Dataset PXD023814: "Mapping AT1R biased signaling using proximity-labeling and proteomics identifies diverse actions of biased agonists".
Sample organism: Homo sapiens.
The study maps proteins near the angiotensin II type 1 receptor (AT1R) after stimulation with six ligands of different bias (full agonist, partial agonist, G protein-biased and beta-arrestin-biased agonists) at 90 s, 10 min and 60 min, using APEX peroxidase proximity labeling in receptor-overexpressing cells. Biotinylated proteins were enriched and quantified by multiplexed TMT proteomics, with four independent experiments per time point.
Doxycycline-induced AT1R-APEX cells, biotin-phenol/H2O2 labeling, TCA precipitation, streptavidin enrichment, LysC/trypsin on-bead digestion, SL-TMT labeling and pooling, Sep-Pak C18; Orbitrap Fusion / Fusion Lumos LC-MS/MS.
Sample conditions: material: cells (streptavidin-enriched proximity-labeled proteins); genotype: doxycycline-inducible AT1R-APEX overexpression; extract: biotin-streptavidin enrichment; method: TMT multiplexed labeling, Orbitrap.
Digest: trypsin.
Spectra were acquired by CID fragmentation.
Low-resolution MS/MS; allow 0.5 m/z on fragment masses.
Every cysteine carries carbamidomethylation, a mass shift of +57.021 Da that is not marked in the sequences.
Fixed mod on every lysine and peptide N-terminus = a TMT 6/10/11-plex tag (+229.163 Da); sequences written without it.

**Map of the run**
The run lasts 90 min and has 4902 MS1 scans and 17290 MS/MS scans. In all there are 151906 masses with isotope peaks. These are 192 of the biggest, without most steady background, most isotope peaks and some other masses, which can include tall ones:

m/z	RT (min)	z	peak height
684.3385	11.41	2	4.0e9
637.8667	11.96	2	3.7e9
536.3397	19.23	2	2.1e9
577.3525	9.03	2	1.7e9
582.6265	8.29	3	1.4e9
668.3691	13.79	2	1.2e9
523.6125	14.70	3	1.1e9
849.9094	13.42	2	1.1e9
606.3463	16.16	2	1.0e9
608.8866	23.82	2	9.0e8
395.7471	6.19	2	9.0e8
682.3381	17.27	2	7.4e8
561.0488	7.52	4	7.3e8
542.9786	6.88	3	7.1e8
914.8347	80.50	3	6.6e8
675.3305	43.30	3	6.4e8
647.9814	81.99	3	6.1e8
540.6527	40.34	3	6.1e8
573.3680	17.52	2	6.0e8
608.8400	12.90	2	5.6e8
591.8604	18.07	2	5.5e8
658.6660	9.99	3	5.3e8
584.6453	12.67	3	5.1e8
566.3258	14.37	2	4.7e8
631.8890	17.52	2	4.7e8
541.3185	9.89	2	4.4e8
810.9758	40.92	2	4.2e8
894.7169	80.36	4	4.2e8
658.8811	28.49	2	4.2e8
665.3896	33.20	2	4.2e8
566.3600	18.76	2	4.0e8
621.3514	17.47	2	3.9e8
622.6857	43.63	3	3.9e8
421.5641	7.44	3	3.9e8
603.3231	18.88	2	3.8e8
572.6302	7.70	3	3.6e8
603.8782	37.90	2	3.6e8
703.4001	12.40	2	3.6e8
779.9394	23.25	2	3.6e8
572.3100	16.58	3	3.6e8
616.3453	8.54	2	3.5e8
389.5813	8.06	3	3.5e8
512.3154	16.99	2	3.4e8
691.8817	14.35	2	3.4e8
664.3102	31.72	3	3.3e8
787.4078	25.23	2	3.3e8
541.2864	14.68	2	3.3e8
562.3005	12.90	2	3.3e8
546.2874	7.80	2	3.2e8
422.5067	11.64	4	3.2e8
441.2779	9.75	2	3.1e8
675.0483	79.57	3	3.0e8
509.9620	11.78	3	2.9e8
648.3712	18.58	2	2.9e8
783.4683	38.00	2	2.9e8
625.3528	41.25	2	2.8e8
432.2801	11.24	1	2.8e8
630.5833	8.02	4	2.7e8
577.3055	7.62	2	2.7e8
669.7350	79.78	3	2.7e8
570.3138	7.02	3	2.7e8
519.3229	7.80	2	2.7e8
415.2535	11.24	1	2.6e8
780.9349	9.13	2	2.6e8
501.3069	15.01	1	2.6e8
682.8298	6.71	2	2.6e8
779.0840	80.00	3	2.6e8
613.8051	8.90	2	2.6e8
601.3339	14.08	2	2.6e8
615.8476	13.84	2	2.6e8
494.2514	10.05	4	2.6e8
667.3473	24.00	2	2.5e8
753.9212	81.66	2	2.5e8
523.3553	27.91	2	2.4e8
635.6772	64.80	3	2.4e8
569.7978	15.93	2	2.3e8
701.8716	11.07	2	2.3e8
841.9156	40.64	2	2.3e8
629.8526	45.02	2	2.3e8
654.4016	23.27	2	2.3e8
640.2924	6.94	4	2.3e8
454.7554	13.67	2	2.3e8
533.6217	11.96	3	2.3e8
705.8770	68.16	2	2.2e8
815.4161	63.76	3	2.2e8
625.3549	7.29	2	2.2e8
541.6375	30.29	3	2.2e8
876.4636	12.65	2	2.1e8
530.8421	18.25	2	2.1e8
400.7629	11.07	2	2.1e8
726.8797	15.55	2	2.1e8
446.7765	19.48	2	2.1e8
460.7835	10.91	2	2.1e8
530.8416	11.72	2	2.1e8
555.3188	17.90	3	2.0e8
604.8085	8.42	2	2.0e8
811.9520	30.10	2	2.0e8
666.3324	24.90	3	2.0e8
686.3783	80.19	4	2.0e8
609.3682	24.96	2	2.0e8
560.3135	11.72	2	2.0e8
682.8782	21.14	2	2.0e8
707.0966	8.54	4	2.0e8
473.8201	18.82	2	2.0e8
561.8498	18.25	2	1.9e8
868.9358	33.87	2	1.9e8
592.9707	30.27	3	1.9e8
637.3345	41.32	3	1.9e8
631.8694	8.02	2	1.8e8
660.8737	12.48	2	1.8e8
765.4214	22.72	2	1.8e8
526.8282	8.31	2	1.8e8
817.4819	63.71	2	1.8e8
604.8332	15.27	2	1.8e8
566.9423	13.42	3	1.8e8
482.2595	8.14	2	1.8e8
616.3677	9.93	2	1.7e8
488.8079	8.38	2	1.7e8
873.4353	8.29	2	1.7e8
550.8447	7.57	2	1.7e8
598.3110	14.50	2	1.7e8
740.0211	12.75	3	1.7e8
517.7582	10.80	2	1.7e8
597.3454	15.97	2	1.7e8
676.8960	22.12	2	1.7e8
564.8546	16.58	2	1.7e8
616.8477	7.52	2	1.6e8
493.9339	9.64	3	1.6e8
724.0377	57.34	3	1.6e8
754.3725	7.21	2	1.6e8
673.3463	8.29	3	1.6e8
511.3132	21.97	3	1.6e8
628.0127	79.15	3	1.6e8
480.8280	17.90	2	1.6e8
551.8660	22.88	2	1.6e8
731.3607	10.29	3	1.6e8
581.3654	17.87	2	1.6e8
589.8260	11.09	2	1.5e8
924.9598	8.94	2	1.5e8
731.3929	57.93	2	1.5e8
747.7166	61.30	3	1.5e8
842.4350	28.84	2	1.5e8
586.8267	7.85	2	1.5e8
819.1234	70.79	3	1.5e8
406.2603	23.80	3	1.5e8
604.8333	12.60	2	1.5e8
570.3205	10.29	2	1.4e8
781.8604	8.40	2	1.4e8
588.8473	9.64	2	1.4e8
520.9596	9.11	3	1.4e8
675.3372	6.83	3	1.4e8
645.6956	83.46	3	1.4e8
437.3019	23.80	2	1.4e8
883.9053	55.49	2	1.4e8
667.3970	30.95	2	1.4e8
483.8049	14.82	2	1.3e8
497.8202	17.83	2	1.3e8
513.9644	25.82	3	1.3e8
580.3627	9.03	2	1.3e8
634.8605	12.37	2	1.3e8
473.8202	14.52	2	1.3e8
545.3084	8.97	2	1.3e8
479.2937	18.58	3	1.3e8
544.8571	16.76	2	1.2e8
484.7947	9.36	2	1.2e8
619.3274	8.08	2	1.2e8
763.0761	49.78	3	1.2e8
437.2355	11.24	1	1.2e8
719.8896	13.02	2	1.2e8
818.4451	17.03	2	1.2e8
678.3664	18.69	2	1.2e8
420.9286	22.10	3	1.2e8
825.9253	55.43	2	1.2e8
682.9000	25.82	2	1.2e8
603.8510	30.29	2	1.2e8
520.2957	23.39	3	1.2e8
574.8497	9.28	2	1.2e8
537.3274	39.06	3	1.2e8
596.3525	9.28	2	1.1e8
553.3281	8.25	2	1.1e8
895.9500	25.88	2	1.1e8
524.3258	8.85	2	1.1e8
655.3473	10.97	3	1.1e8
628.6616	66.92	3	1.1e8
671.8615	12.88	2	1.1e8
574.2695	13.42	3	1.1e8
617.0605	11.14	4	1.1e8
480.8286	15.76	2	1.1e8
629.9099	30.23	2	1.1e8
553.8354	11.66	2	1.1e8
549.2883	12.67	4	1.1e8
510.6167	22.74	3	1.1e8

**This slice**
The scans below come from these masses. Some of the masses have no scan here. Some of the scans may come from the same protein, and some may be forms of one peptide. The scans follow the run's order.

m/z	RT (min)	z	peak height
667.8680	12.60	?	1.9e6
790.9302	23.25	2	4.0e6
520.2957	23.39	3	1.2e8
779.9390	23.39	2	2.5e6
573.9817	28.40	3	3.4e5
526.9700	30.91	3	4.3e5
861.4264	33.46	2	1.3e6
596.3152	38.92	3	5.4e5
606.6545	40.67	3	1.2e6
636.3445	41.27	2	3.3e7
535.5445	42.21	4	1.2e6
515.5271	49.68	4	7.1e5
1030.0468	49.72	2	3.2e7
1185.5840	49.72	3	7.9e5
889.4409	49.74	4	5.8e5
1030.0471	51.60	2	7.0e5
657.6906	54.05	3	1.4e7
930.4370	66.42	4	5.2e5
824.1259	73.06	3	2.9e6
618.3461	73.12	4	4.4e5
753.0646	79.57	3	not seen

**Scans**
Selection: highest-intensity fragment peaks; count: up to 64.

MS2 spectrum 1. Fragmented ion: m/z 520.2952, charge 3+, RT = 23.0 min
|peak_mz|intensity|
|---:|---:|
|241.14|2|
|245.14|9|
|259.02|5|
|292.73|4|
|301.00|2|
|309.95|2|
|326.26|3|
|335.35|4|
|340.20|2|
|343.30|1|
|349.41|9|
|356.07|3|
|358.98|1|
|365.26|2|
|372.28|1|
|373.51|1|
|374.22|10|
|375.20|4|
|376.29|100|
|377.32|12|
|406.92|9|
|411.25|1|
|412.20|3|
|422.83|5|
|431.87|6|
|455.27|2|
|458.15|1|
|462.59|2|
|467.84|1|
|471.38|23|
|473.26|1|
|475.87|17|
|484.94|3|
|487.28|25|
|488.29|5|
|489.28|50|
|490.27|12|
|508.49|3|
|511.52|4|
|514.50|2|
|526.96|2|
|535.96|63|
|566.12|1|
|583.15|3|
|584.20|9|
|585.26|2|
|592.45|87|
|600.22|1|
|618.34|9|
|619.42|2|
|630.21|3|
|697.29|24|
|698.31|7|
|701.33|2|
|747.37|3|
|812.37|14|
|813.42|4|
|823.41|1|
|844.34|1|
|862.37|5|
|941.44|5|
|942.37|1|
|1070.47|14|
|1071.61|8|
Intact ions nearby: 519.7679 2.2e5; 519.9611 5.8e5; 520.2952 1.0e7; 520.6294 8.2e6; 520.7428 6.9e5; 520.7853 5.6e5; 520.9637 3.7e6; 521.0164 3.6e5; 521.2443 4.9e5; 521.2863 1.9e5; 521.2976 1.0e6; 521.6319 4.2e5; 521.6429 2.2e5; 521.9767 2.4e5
Call: EQPLDEELK
Estimated probability: 99%
From: Sodium/potassium-transporting ATPase subunit alpha-1 (ATP1A1, P05023)
Fragment assignments: 245.14 -> y2²⁺, 340.20 -> b4-H2O²⁺, 349.41 -> b4²⁺, 374.22 -> y4²⁺, 376.29 -> y1, 377.32 -> y1 M+1, 406.92 -> b5²⁺, 431.87 -> y5²⁺, 471.38 -> b6²⁺ or y2-H2O, 487.28 -> b2, 489.28 -> y2, 490.27 -> y2 M+1, 535.96 -> b7²⁺, 584.20 -> b3, 585.26 -> b3 M+1, 592.45 -> b8²⁺, 618.34 -> y3, 619.42 -> y3 M+1, 697.29 -> b4, 698.31 -> b4 M+1, 747.37 -> y4, 812.37 -> b5, 813.42 -> b5 M+1, 862.37 -> y5, 941.44 -> b6, 942.37 -> b6 M+1, 1070.47 -> b7, 1071.61 -> b7 M+1

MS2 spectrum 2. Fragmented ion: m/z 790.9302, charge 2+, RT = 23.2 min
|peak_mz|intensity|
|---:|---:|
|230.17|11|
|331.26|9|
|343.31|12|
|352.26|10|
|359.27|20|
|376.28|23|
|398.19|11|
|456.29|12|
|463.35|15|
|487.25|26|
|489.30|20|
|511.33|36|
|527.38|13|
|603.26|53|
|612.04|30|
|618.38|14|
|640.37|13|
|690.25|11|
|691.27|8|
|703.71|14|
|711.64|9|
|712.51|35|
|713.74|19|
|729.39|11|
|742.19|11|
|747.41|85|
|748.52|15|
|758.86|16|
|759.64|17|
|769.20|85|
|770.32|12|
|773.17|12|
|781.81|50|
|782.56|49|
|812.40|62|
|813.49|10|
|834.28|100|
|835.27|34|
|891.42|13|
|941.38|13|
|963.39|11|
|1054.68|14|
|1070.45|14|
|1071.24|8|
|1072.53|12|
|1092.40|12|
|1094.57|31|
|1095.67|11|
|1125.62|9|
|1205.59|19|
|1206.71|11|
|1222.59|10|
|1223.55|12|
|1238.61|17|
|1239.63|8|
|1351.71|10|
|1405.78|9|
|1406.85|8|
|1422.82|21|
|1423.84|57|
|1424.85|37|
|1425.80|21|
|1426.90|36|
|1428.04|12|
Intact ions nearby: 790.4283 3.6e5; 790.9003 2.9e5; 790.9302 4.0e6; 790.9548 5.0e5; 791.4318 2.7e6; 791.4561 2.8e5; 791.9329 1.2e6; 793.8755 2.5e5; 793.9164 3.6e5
Against scan 1, this peptide measures about 21.98 Da heavier. Recurring here: scan 1's b2, y1, y2, y3 and y4. Shifted by that mass: that scan's b5 to 834.28, b6 to 963.39, b7 to 1092.40.
Call: EQPLDEELK plus a sodium ion in place of a proton (+21.982 Da), site not determined
Estimated probability: 90%
From: Sodium/potassium-transporting ATPase subunit alpha-1 (ATP1A1, P05023)
Fragment assignments: 331.26 -> a1, 359.27 -> b1 or y1-NH3, 376.28 -> y1, 487.25 -> b2, 489.30 -> y2, 612.04 -> y8²⁺, 618.38 -> y3, 729.39 -> y4-H2O, 747.41 -> y4, 748.52 -> y4 M+1, 781.81 -> prec-H2O²⁺, 834.28 -> b5, 835.27 -> b5 M+1, 963.39 -> b6, 1092.40 -> b7, 1094.57 -> y7, 1095.67 -> y7 M+1, 1205.59 -> b8, 1206.71 -> b8 M+1, 1222.59 -> y8

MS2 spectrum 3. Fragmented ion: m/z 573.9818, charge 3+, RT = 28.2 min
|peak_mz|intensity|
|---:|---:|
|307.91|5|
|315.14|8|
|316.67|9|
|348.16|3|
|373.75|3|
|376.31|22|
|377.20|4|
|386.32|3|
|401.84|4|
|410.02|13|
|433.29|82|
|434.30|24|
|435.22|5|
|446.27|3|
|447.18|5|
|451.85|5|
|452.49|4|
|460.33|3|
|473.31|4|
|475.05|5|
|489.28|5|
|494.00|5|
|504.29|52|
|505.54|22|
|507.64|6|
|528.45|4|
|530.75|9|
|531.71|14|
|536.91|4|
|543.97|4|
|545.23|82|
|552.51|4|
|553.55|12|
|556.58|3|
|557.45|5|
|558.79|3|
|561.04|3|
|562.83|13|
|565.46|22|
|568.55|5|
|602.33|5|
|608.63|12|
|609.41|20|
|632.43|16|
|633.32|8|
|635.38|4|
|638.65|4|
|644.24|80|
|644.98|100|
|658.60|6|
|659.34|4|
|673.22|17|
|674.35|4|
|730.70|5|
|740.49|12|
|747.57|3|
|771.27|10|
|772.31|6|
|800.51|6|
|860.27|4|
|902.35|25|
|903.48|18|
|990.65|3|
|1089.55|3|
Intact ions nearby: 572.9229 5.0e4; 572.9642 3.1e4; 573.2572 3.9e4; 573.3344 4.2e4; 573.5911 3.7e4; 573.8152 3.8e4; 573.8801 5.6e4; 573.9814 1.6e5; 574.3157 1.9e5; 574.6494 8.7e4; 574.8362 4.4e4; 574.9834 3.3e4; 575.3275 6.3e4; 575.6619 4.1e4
Call: QVADQMWQAGK
Estimated probability: 99%
From: Protein YIPF3 (YIPF3, Q9GZM5)
Fragment assignments: 316.67 -> y4²⁺, 376.31 -> y1, 386.32 -> b5²⁺, 410.02 -> y5²⁺, 433.29 -> y2, 434.30 -> y2 M+1, 451.85 -> b6²⁺, 504.29 -> y3, 528.45 -> b3, 545.23 -> b7²⁺, 608.63 -> b8²⁺, 632.43 -> y4 or y9²⁺, 644.24 -> b9²⁺, 771.27 -> b5, 772.31 -> b5 M+1, 902.35 -> b6, 903.48 -> b6 M+1

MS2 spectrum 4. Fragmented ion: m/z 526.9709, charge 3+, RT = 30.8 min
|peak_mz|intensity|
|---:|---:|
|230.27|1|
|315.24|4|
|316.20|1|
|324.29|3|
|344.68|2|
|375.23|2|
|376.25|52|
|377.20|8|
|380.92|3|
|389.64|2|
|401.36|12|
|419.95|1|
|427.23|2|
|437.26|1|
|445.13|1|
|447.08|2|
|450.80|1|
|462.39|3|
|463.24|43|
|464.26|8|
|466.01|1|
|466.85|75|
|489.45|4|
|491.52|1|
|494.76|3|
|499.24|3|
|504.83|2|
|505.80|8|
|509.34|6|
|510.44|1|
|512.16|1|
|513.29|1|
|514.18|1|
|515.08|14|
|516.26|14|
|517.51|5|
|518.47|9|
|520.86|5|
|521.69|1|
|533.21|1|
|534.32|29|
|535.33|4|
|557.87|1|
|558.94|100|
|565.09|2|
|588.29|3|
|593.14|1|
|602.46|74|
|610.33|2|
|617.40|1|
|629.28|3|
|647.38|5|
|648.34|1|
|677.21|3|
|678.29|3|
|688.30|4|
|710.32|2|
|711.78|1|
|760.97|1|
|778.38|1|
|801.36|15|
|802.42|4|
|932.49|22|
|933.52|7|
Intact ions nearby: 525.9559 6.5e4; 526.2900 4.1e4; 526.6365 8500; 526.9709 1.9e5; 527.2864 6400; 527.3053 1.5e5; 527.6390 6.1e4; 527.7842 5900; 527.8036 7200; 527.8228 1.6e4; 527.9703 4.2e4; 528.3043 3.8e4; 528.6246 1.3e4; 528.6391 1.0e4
Call: DGNTALMIASK
Estimated probability: 99%
From: Kinase D-interacting substrate of 220 kDa (KIDINS220, Q9ULH0)
Fragment assignments: 324.29 -> y4²⁺, 376.25 -> y1, 377.20 -> y1 M+1, 389.64 -> y5²⁺, 401.36 -> b6²⁺, 463.24 -> y2, 464.26 -> y2 M+1, 466.85 -> b7²⁺, 499.24 -> b3-NH3, 516.26 -> b3, 534.32 -> y3, 535.33 -> y3 M+1, 558.94 -> b9²⁺, 602.46 -> b10²⁺, 647.38 -> y4, 648.34 -> y4 M+1, 688.30 -> b5, 801.36 -> b6, 802.42 -> b6 M+1, 932.49 -> b7, 933.52 -> b7 M+1

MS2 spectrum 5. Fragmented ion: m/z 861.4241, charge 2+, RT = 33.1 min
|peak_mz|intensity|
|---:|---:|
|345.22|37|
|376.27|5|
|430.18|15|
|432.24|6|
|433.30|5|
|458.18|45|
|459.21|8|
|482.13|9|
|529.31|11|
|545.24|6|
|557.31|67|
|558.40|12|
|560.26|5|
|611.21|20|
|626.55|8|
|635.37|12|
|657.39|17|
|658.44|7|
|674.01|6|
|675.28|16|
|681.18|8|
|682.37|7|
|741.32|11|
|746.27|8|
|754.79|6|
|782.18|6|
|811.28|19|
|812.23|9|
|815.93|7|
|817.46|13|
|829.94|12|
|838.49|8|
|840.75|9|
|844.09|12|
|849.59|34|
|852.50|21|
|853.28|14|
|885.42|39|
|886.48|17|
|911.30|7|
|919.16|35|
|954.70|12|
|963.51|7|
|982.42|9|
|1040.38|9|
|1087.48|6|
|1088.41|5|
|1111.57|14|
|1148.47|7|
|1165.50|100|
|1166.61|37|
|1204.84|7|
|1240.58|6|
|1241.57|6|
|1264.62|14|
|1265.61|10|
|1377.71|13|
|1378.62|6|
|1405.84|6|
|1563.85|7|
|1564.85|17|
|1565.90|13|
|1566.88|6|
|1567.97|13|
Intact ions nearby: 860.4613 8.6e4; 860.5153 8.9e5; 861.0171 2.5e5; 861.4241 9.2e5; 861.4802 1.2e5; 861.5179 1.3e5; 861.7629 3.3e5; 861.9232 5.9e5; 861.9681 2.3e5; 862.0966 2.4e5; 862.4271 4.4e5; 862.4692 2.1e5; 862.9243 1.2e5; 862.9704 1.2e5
Call: DIVPQEAEEFCR
Estimated probability: 99%
From: Teneurin-4 (TENM4, Q6N022)
Fragment assignments: 345.22 -> b1, 430.18 -> a2, 458.18 -> b2, 459.21 -> b2 M+1, 482.13 -> y3, 529.31 -> a3, 557.31 -> b3, 558.40 -> b3 M+1, 611.21 -> y4, 811.28 -> y6, 812.23 -> y6 M+1, 852.50 -> prec-H2O²⁺, 982.42 -> b7, 1111.57 -> b8, 1148.47 -> y9-NH3, 1165.50 -> y9, 1166.61 -> y9 M+1, 1240.58 -> b9, 1241.57 -> b9 M+1, 1264.62 -> y10, 1265.61 -> y10 M+1, 1377.71 -> y11, 1378.62 -> y11 M+1

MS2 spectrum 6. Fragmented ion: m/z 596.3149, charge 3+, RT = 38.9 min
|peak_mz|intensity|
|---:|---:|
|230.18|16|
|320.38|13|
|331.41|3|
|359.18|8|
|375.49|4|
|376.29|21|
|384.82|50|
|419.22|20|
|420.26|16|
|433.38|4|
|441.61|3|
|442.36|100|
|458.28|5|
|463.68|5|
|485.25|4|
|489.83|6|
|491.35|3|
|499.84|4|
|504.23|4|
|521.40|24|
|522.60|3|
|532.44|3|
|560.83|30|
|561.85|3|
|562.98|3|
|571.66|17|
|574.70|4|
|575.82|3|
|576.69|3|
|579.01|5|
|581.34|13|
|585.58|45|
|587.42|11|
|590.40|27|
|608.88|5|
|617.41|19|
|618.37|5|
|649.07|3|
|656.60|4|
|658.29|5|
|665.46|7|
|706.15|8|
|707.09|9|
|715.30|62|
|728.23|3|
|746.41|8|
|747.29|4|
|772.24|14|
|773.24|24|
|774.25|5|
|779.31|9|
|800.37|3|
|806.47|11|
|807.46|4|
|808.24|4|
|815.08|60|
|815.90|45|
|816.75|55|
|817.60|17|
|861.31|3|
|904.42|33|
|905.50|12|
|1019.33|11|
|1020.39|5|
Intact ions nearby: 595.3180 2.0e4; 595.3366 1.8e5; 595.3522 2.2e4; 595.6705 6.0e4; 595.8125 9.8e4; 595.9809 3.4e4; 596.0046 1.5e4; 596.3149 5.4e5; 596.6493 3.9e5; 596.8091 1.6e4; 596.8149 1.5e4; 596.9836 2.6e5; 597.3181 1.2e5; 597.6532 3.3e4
Call: EVLSMDDEIQK + a sodium ion in place of a proton (+21.982 Da) (site open)
Estimated probability: 90%
From: Glutamine--fructose-6-phosphate aminotransferase [isomerizing] 1 (GFPT1, Q06210)
Fragment assignments: 359.18 -> b1, 376.29 -> y1, 384.82 -> y4²⁺, 442.36 -> y5²⁺, 458.28 -> b2, 499.84 -> y6²⁺, 504.23 -> y2, 585.58 -> b8²⁺, 590.40 -> prec-H2O³⁺, 608.88 -> y8²⁺, 617.41 -> y3, 618.37 -> y3 M+1, 665.46 -> y9²⁺, 715.30 -> y10²⁺, 904.42 -> b6, 905.50 -> b6 M+1

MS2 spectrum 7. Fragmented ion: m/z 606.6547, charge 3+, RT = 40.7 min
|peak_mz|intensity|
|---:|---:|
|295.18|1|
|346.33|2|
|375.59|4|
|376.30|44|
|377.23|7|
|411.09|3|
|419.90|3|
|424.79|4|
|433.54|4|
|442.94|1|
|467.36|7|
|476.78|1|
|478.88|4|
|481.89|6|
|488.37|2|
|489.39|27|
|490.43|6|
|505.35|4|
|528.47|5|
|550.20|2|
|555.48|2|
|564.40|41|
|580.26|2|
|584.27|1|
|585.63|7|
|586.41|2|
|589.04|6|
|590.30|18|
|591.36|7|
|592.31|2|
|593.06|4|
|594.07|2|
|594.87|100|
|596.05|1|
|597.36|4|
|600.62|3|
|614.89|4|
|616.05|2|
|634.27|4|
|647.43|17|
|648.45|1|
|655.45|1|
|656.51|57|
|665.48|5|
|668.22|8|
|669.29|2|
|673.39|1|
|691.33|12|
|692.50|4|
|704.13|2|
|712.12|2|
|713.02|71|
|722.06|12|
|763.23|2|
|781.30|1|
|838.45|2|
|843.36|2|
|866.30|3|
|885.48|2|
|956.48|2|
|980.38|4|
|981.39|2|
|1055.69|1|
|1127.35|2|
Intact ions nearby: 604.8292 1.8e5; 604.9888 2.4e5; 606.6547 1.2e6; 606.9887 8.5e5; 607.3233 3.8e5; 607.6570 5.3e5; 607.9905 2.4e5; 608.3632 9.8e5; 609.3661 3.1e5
Call: DYCPTNFTTLK
Estimated probability: 99%
From: SH3 domain-binding protein 4 (SH3BP4, Q9P0V3)
Fragment assignments: 376.30 -> y1, 377.23 -> y1 M+1, 419.90 -> y5²⁺, 424.79 -> b5-H2O²⁺, 433.54 -> b5²⁺, 489.39 -> y2, 490.43 -> y2 M+1, 564.40 -> b7²⁺, 590.30 -> y3, 591.36 -> y3 M+1, 614.89 -> b8²⁺, 665.48 -> b9²⁺, 668.22 -> b3, 669.29 -> b3 M+1, 691.33 -> y4, 692.50 -> y4 M+1, 713.02 -> b10-H2O²⁺, 722.06 -> b10²⁺, 838.45 -> y5, 866.30 -> b5, 980.38 -> b6, 981.39 -> b6 M+1

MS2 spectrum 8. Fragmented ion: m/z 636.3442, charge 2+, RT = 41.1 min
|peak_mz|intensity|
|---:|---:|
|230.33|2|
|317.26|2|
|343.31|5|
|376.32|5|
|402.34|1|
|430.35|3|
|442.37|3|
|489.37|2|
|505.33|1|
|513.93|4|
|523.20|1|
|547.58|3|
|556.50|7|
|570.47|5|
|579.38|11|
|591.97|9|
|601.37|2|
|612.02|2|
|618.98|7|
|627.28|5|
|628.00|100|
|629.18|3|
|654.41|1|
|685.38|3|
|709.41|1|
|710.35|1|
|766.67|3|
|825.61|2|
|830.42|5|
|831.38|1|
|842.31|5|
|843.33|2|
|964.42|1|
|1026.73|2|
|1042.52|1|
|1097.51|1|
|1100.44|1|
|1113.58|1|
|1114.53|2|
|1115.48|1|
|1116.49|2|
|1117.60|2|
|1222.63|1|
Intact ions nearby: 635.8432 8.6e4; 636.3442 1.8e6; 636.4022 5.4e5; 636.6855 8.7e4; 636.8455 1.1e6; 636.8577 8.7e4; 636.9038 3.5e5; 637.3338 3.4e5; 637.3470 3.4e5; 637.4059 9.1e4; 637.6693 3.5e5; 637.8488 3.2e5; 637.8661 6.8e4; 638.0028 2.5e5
Call: unknown

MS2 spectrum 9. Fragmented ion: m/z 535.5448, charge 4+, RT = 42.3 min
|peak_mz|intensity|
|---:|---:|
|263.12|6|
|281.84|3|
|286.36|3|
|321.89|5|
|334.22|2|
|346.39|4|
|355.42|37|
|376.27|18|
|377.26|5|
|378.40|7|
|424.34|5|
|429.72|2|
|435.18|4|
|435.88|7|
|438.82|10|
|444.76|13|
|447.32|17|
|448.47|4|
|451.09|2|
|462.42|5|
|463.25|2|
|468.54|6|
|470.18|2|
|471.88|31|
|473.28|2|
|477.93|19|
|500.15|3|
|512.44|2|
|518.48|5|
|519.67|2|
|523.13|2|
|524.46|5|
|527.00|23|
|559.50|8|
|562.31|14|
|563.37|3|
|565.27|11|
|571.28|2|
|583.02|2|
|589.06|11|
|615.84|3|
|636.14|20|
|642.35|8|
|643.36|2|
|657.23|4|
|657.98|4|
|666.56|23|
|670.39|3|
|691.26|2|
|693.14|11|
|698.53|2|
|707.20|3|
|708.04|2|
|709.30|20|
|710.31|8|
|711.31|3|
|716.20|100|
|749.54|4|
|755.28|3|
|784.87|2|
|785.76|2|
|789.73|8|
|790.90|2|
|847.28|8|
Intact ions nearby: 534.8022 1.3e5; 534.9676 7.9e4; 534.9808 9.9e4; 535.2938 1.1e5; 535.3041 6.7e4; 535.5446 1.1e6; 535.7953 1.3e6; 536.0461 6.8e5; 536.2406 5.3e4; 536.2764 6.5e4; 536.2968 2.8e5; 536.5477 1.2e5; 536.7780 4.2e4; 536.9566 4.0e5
Call: no confident match

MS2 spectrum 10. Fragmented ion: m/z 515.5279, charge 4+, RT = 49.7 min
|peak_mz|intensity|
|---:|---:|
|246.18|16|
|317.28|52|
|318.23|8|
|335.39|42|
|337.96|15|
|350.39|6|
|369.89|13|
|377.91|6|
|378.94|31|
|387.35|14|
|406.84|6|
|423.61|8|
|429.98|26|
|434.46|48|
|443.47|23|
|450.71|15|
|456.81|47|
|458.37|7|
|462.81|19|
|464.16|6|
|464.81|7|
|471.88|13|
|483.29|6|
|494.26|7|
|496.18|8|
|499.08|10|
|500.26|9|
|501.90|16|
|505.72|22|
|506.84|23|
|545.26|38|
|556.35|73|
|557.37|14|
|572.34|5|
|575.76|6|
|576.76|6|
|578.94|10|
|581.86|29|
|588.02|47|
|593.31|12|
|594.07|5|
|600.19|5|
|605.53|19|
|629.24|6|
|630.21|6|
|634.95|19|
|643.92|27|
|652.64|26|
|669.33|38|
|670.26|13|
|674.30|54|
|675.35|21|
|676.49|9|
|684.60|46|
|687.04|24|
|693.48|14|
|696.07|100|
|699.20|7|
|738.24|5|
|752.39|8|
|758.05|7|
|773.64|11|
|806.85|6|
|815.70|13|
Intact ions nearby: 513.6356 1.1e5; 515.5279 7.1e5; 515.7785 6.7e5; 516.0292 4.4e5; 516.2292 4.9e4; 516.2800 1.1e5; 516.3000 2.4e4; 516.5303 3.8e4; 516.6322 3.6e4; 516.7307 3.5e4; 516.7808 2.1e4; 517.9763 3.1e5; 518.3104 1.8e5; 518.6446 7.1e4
Call: GVGIISEGNETVEDIAAR
Estimated probability: 99%
From: Sodium/potassium-transporting ATPase subunit alpha-1 (ATP1A1, P05023) (or a close relative)
Fragment assignments: 246.18 -> y2, 317.28 -> y3, 387.35 -> y7²⁺, 545.26 -> y5, 556.35 -> b4, 557.37 -> b4 M+1, 588.02 -> y11²⁺, 593.31 -> b10²⁺, 634.95 -> b11-H2O²⁺, 652.64 -> y12²⁺, 669.33 -> b5, 670.26 -> b5 M+1, 674.30 -> y6, 675.35 -> y6 M+1, 684.60 -> b12-H2O²⁺, 693.48 -> b12²⁺, 696.07 -> y13²⁺, 752.39 -> y14²⁺, 758.05 -> b13²⁺, 815.70 -> b14²⁺

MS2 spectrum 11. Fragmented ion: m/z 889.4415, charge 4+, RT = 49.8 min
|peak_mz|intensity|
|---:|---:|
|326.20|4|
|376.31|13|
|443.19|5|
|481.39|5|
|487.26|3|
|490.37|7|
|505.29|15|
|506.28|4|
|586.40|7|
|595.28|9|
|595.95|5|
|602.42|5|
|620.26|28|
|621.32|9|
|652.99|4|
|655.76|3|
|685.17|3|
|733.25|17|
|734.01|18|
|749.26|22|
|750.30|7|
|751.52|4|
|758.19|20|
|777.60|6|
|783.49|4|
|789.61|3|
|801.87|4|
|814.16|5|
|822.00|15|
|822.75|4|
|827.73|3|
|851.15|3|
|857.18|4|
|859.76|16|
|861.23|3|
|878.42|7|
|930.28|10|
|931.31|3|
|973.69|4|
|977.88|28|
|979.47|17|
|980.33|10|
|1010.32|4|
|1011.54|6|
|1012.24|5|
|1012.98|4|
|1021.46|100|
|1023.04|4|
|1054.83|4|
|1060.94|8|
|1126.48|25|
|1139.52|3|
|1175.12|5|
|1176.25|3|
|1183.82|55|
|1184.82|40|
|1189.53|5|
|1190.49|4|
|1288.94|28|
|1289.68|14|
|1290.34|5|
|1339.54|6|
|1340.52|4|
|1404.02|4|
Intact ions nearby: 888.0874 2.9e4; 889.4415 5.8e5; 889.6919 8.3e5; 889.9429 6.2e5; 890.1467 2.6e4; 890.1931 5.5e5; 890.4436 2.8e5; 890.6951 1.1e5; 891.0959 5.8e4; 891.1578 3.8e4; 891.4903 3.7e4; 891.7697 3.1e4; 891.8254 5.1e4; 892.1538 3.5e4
Call: RGDVIDYSSSGVSTNDASPLDPITEEDEK
Estimated probability: 99%
From: Kinase D-interacting substrate of 220 kDa (KIDINS220, Q9ULH0)
Fragment assignments: 376.31 -> y1, 487.26 -> y2-H2O, 490.37 -> y6²⁺, 505.29 -> y2, 506.28 -> y2 M+1, 595.28 -> y8²⁺, 620.26 -> y3, 621.32 -> y3 M+1, 652.99 -> y9²⁺, 733.25 -> b12²⁺, 749.26 -> y4, 750.30 -> y4 M+1, 758.19 -> y11²⁺, 878.42 -> y5, 977.88 -> b17²⁺, 979.47 -> y6, 980.33 -> y6 M+1, 1021.46 -> b18²⁺, 1126.48 -> b20²⁺, 1183.82 -> b21²⁺, 1189.53 -> y8, 1190.49 -> y8 M+1, 1288.94 -> b23²⁺

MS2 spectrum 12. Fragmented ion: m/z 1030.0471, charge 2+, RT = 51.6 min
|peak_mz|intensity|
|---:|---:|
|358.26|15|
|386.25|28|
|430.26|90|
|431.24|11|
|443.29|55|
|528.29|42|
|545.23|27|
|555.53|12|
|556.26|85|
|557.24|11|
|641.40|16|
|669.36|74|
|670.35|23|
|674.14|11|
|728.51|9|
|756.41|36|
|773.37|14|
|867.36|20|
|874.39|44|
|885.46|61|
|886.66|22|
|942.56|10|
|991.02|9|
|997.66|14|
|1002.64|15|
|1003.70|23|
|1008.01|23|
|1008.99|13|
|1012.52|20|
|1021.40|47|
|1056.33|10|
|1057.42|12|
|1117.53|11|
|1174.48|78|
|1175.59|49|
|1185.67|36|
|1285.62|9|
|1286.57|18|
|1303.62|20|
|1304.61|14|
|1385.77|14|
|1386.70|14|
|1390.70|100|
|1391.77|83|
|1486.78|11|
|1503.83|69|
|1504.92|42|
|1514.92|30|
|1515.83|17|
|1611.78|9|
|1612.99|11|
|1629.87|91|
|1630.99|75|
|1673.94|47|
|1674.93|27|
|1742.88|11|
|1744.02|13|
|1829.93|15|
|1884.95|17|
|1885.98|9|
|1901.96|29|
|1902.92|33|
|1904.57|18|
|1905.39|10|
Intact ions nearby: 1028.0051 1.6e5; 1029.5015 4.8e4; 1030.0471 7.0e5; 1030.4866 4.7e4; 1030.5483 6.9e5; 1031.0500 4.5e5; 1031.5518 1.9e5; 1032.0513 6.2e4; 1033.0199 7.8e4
Same neutral mass as scan 10, at another charge, but 2 min later. Recurring here: that scan's b4, b5, y5 and y6.
Call: GVGIISEGNETVEDIAAR
Estimated probability: 99%
From: Sodium/potassium-transporting ATPase subunit alpha-1 (ATP1A1, P05023) (or a close relative)
Fragment assignments: 358.26 -> a2, 386.25 -> b2, 430.26 -> y4, 431.24 -> y4 M+1, 443.29 -> b3, 528.29 -> a4 or y5-NH3, 545.23 -> y5, 556.26 -> b4, 557.24 -> b4 M+1, 641.40 -> a5, 669.36 -> b5, 670.35 -> b5 M+1, 674.14 -> y6, 728.51 -> a6, 756.41 -> b6, 773.37 -> y7, 867.36 -> b7-H2O, 874.39 -> y8, 885.46 -> b7, 886.66 -> b7 M+1, 942.56 -> b8, 1003.70 -> y9, 1021.40 -> prec-H2O²⁺, 1056.33 -> b9, 1117.53 -> y10, 1174.48 -> y11, 1175.59 -> y11 M+1, 1185.67 -> b10, 1285.62 -> y12-H2O, 1286.57 -> b11, 1303.62 -> y12, 1304.61 -> y12 M+1, 1385.77 -> b12, 1386.70 -> b12 M+1, 1390.70 -> y13, 1391.77 -> y13 M+1, 1486.78 -> y14-NH3 or a13, 1503.83 -> y14, 1504.92 -> y14 M+1, 1514.92 -> b13, 1515.83 -> b13 M+1, 1611.78 -> b14-H2O, 1629.87 -> b14, 1630.99 -> b14 M+1, 1673.94 -> y16, 1674.93 -> y16 M+1, 1742.88 -> b15, 1744.02 -> b15 M+1, 1884.95 -> b17, 1885.98 -> b17 M+1

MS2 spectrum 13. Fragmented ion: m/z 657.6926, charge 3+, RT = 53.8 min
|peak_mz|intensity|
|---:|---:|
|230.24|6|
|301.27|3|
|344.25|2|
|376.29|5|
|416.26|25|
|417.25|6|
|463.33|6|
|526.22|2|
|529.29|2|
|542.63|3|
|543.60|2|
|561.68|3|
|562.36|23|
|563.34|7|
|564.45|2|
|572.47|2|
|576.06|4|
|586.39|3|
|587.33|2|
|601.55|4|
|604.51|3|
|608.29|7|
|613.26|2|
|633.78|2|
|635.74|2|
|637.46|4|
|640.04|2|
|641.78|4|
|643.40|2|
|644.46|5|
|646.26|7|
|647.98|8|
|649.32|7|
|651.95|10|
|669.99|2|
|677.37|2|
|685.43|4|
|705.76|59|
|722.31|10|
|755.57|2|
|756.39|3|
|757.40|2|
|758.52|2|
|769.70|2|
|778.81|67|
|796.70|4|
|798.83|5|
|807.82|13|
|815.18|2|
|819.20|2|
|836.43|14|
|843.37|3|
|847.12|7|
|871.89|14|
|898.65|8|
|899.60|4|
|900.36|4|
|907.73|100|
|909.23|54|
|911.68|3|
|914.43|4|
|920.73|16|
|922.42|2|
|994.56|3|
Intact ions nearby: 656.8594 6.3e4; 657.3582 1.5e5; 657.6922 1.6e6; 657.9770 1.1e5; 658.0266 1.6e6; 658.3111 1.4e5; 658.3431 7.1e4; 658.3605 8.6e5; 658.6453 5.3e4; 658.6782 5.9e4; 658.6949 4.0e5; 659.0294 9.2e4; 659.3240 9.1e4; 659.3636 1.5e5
Call: ADIGVAMGIAGSDVSK with a sodium ion in place of a proton (+21.982 Da); the site is not settled
Estimated probability: 90%
From: Sodium/potassium-transporting ATPase subunit alpha-1 (ATP1A1, P05023) (or a close relative)
Fragment assignments: 301.27 -> b1, 376.29 -> y1, 416.26 -> b2, 417.25 -> b2 M+1, 463.33 -> y2, 562.36 -> y3, 563.34 -> y3 M+1, 586.39 -> b4, 608.29 -> y10²⁺, 651.95 -> prec-H2O³⁺, 685.43 -> b5, 705.76 -> b13²⁺, 722.31 -> y13²⁺, 756.39 -> b6, 778.81 -> y14²⁺, 836.43 -> y15²⁺, 843.37 -> y6, 914.43 -> y7

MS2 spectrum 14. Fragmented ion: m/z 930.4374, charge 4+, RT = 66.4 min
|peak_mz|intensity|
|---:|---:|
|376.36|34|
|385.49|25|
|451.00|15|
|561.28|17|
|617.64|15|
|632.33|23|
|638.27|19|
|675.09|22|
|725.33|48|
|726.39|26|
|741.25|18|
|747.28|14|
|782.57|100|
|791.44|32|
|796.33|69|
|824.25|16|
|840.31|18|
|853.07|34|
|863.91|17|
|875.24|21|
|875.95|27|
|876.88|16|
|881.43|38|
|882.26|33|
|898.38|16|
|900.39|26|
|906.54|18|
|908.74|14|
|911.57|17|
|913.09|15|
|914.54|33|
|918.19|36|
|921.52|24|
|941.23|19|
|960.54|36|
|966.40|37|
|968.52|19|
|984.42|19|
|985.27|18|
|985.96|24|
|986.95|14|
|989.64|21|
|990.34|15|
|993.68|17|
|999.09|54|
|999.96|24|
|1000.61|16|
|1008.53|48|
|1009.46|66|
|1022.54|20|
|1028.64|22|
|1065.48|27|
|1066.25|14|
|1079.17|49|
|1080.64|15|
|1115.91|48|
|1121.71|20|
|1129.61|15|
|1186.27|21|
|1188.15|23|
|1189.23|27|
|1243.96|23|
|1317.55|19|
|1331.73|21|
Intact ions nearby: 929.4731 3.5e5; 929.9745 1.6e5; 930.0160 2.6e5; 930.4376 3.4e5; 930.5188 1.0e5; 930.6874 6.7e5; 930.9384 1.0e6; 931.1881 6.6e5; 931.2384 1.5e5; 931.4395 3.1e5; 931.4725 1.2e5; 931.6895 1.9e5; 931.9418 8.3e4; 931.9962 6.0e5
Call: MTVAHMWFDNQIHEADTTENQSGVSFDK with a sodium ion in place of a proton (+21.982 Da) (unlocalised)
Estimated probability: 90%
From: Sodium/potassium-transporting ATPase subunit alpha-1 (ATP1A1, P05023)
Fragment assignments: 376.36 -> y1, 385.49 -> b5²⁺, 451.00 -> b6²⁺, 561.28 -> b3, 632.33 -> b4, 638.27 -> y3, 675.09 -> b9²⁺ or b15-H2O³⁺, 725.33 -> y4, 726.39 -> y4 M+1, 782.57 -> y12²⁺, 796.33 -> b11²⁺, 824.25 -> y5, 875.24 -> y14²⁺ or b20³⁺, 881.43 -> y6, 900.39 -> b6, 968.52 -> y7, 985.96 -> b14²⁺, 999.09 -> b24³⁺, 1008.53 -> y16²⁺, 1065.48 -> y17²⁺, 1186.27 -> y19²⁺, 1243.96 -> y20²⁺, 1317.55 -> y21²⁺

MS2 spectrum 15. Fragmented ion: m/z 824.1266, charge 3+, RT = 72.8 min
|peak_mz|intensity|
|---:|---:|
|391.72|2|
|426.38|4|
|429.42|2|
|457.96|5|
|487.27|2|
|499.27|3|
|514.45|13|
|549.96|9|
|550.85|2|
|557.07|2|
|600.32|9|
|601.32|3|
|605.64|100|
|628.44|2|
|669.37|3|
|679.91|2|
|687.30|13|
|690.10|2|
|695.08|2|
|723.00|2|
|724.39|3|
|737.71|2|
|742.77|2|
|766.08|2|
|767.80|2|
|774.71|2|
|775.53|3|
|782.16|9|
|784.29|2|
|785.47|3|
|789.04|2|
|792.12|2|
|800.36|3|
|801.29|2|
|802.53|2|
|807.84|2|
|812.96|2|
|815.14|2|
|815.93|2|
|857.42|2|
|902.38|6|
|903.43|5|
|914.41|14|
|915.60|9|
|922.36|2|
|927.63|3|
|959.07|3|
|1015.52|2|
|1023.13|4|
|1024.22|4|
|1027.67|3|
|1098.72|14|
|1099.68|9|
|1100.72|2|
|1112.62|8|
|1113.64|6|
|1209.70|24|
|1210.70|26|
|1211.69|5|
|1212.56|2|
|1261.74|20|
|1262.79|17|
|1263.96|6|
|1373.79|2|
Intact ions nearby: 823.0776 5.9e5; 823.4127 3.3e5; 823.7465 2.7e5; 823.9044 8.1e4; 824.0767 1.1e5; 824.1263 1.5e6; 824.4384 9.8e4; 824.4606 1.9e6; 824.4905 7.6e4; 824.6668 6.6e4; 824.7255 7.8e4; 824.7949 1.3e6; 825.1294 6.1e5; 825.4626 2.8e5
Call: EQISIGGLAYPPLPLHEGPPR
Estimated probability: 99%
From: Kinase D-interacting substrate of 220 kDa (KIDINS220, Q9ULH0)
Fragment assignments: 426.38 -> y4, 514.45 -> b8²⁺, 549.96 -> b9²⁺, 600.32 -> b3, 601.32 -> b3 M+1, 605.64 -> y11²⁺, 669.37 -> b4-H2O, 687.30 -> b4, 800.36 -> b5, 902.38 -> y8, 914.41 -> b7, 915.60 -> b7 M+1, 1015.52 -> y9, 1023.13 -> b17²⁺, 1027.67 -> b8, 1098.72 -> b9, 1099.68 -> b9 M+1, 1112.62 -> y10, 1113.64 -> y10 M+1, 1209.70 -> y11, 1261.74 -> b10, 1262.79 -> b10 M+1

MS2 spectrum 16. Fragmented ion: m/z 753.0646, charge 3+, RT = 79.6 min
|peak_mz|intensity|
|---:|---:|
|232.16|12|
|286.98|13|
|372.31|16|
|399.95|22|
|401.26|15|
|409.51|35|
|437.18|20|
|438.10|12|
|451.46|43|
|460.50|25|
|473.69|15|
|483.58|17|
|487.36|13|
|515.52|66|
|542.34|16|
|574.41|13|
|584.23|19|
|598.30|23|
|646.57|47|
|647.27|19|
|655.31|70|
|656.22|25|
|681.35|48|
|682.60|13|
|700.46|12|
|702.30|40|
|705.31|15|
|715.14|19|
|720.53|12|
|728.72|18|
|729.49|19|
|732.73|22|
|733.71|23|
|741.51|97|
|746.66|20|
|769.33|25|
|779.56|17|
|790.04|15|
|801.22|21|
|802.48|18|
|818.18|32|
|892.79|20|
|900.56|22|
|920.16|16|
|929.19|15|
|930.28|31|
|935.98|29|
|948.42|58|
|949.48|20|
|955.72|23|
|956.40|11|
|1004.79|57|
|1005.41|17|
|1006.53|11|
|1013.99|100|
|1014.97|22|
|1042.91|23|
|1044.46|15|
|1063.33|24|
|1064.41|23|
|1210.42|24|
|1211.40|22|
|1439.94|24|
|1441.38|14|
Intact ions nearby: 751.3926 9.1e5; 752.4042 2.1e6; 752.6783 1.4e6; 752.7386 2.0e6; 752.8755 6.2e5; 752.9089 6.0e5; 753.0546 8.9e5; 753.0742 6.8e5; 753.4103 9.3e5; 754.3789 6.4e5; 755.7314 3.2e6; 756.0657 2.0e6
Call: GLPPSHTQFDFVELLDGR
Estimated probability: 99%
From: Teneurin-4 (TENM4, Q6N022)
Fragment assignments: 232.16 -> y2, 286.98 -> b1, 372.31 -> a2, 401.26 -> y7²⁺, 409.51 -> b6²⁺, 598.30 -> b9²⁺, 655.31 -> b10²⁺, 681.35 -> b5, 702.30 -> y6, 728.72 -> b11²⁺, 769.33 -> b12-H2O²⁺, 801.22 -> y7, 818.18 -> b6, 948.42 -> y8, 949.48 -> y8 M+1, 956.40 -> b15²⁺, 1013.99 -> b16²⁺, 1063.33 -> y9, 1210.42 -> y10, 1211.40 -> y10 M+1

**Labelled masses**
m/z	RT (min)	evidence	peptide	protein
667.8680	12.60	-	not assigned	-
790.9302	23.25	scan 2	EQPLDEELK with a sodium ion in place of a proton (+21.982 Da); the site is not settled	ATP1A1
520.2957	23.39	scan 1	EQPLDEELK	ATP1A1
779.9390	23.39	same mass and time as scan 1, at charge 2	EQPLDEELK	ATP1A1
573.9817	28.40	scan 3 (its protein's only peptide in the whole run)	QVADQMWQAGK	YIPF3 (rests on one peptide)
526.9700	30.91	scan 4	DGNTALMIASK	KIDINS220
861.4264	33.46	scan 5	DIVPQEAEEFCR	TENM4
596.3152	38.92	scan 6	EVLSMDDEIQK, carrying a sodium ion in place of a proton (+21.982 Da) at an undetermined site	GFPT1
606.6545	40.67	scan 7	DYCPTNFTTLK	SH3BP4
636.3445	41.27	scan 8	not assigned	-
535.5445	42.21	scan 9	not assigned	-
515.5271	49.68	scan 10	GVGIISEGNETVEDIAAR	ATP1A1 (or a close relative)
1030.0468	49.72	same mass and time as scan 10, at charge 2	GVGIISEGNETVEDIAAR	ATP1A1 (or a close relative)
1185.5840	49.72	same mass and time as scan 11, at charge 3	RGDVIDYSSSGVSTNDASPLDPITEEDEK	KIDINS220
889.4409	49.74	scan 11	RGDVIDYSSSGVSTNDASPLDPITEEDEK	KIDINS220
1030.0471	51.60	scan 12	GVGIISEGNETVEDIAAR	ATP1A1 (or a close relative)
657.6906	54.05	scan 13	ADIGVAMGIAGSDVSK with a sodium ion in place of a proton (+21.982 Da); the site is not settled	ATP1A1 (or a close relative)
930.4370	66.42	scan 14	MTVAHMWFDNQIHEADTTENQSGVSFDK and a sodium ion in place of a proton (+21.982 Da), position not fixed by the fragments	ATP1A1
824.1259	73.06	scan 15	EQISIGGLAYPPLPLHEGPPR	KIDINS220
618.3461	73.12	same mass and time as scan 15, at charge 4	EQISIGGLAYPPLPLHEGPPR	KIDINS220
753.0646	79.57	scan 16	GLPPSHTQFDFVELLDGR	TENM4

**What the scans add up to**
- Scans 1, 2, 10, 12, 13 and 14: 4 peptides of Sodium/potassium-transporting ATPase subunit alpha-1 (ATP1A1, P05023). These scans cover residues 386-413, 527-535, 630-647 and 728-743 of its 1023 residues. 2 of the peptides could also come from a close relative.
- Scans 4, 11 and 15: 3 peptides of Kinase D-interacting substrate of 220 kDa (KIDINS220, Q9ULH0). These scans cover residues 235-245, 1070-1090 and 1454-1482 of its 1771 residues.
- Scans 5 and 16: 2 peptides of Teneurin-4 (TENM4, Q6N022). These scans cover residues 62-73 and 483-500 of its 2769 residues.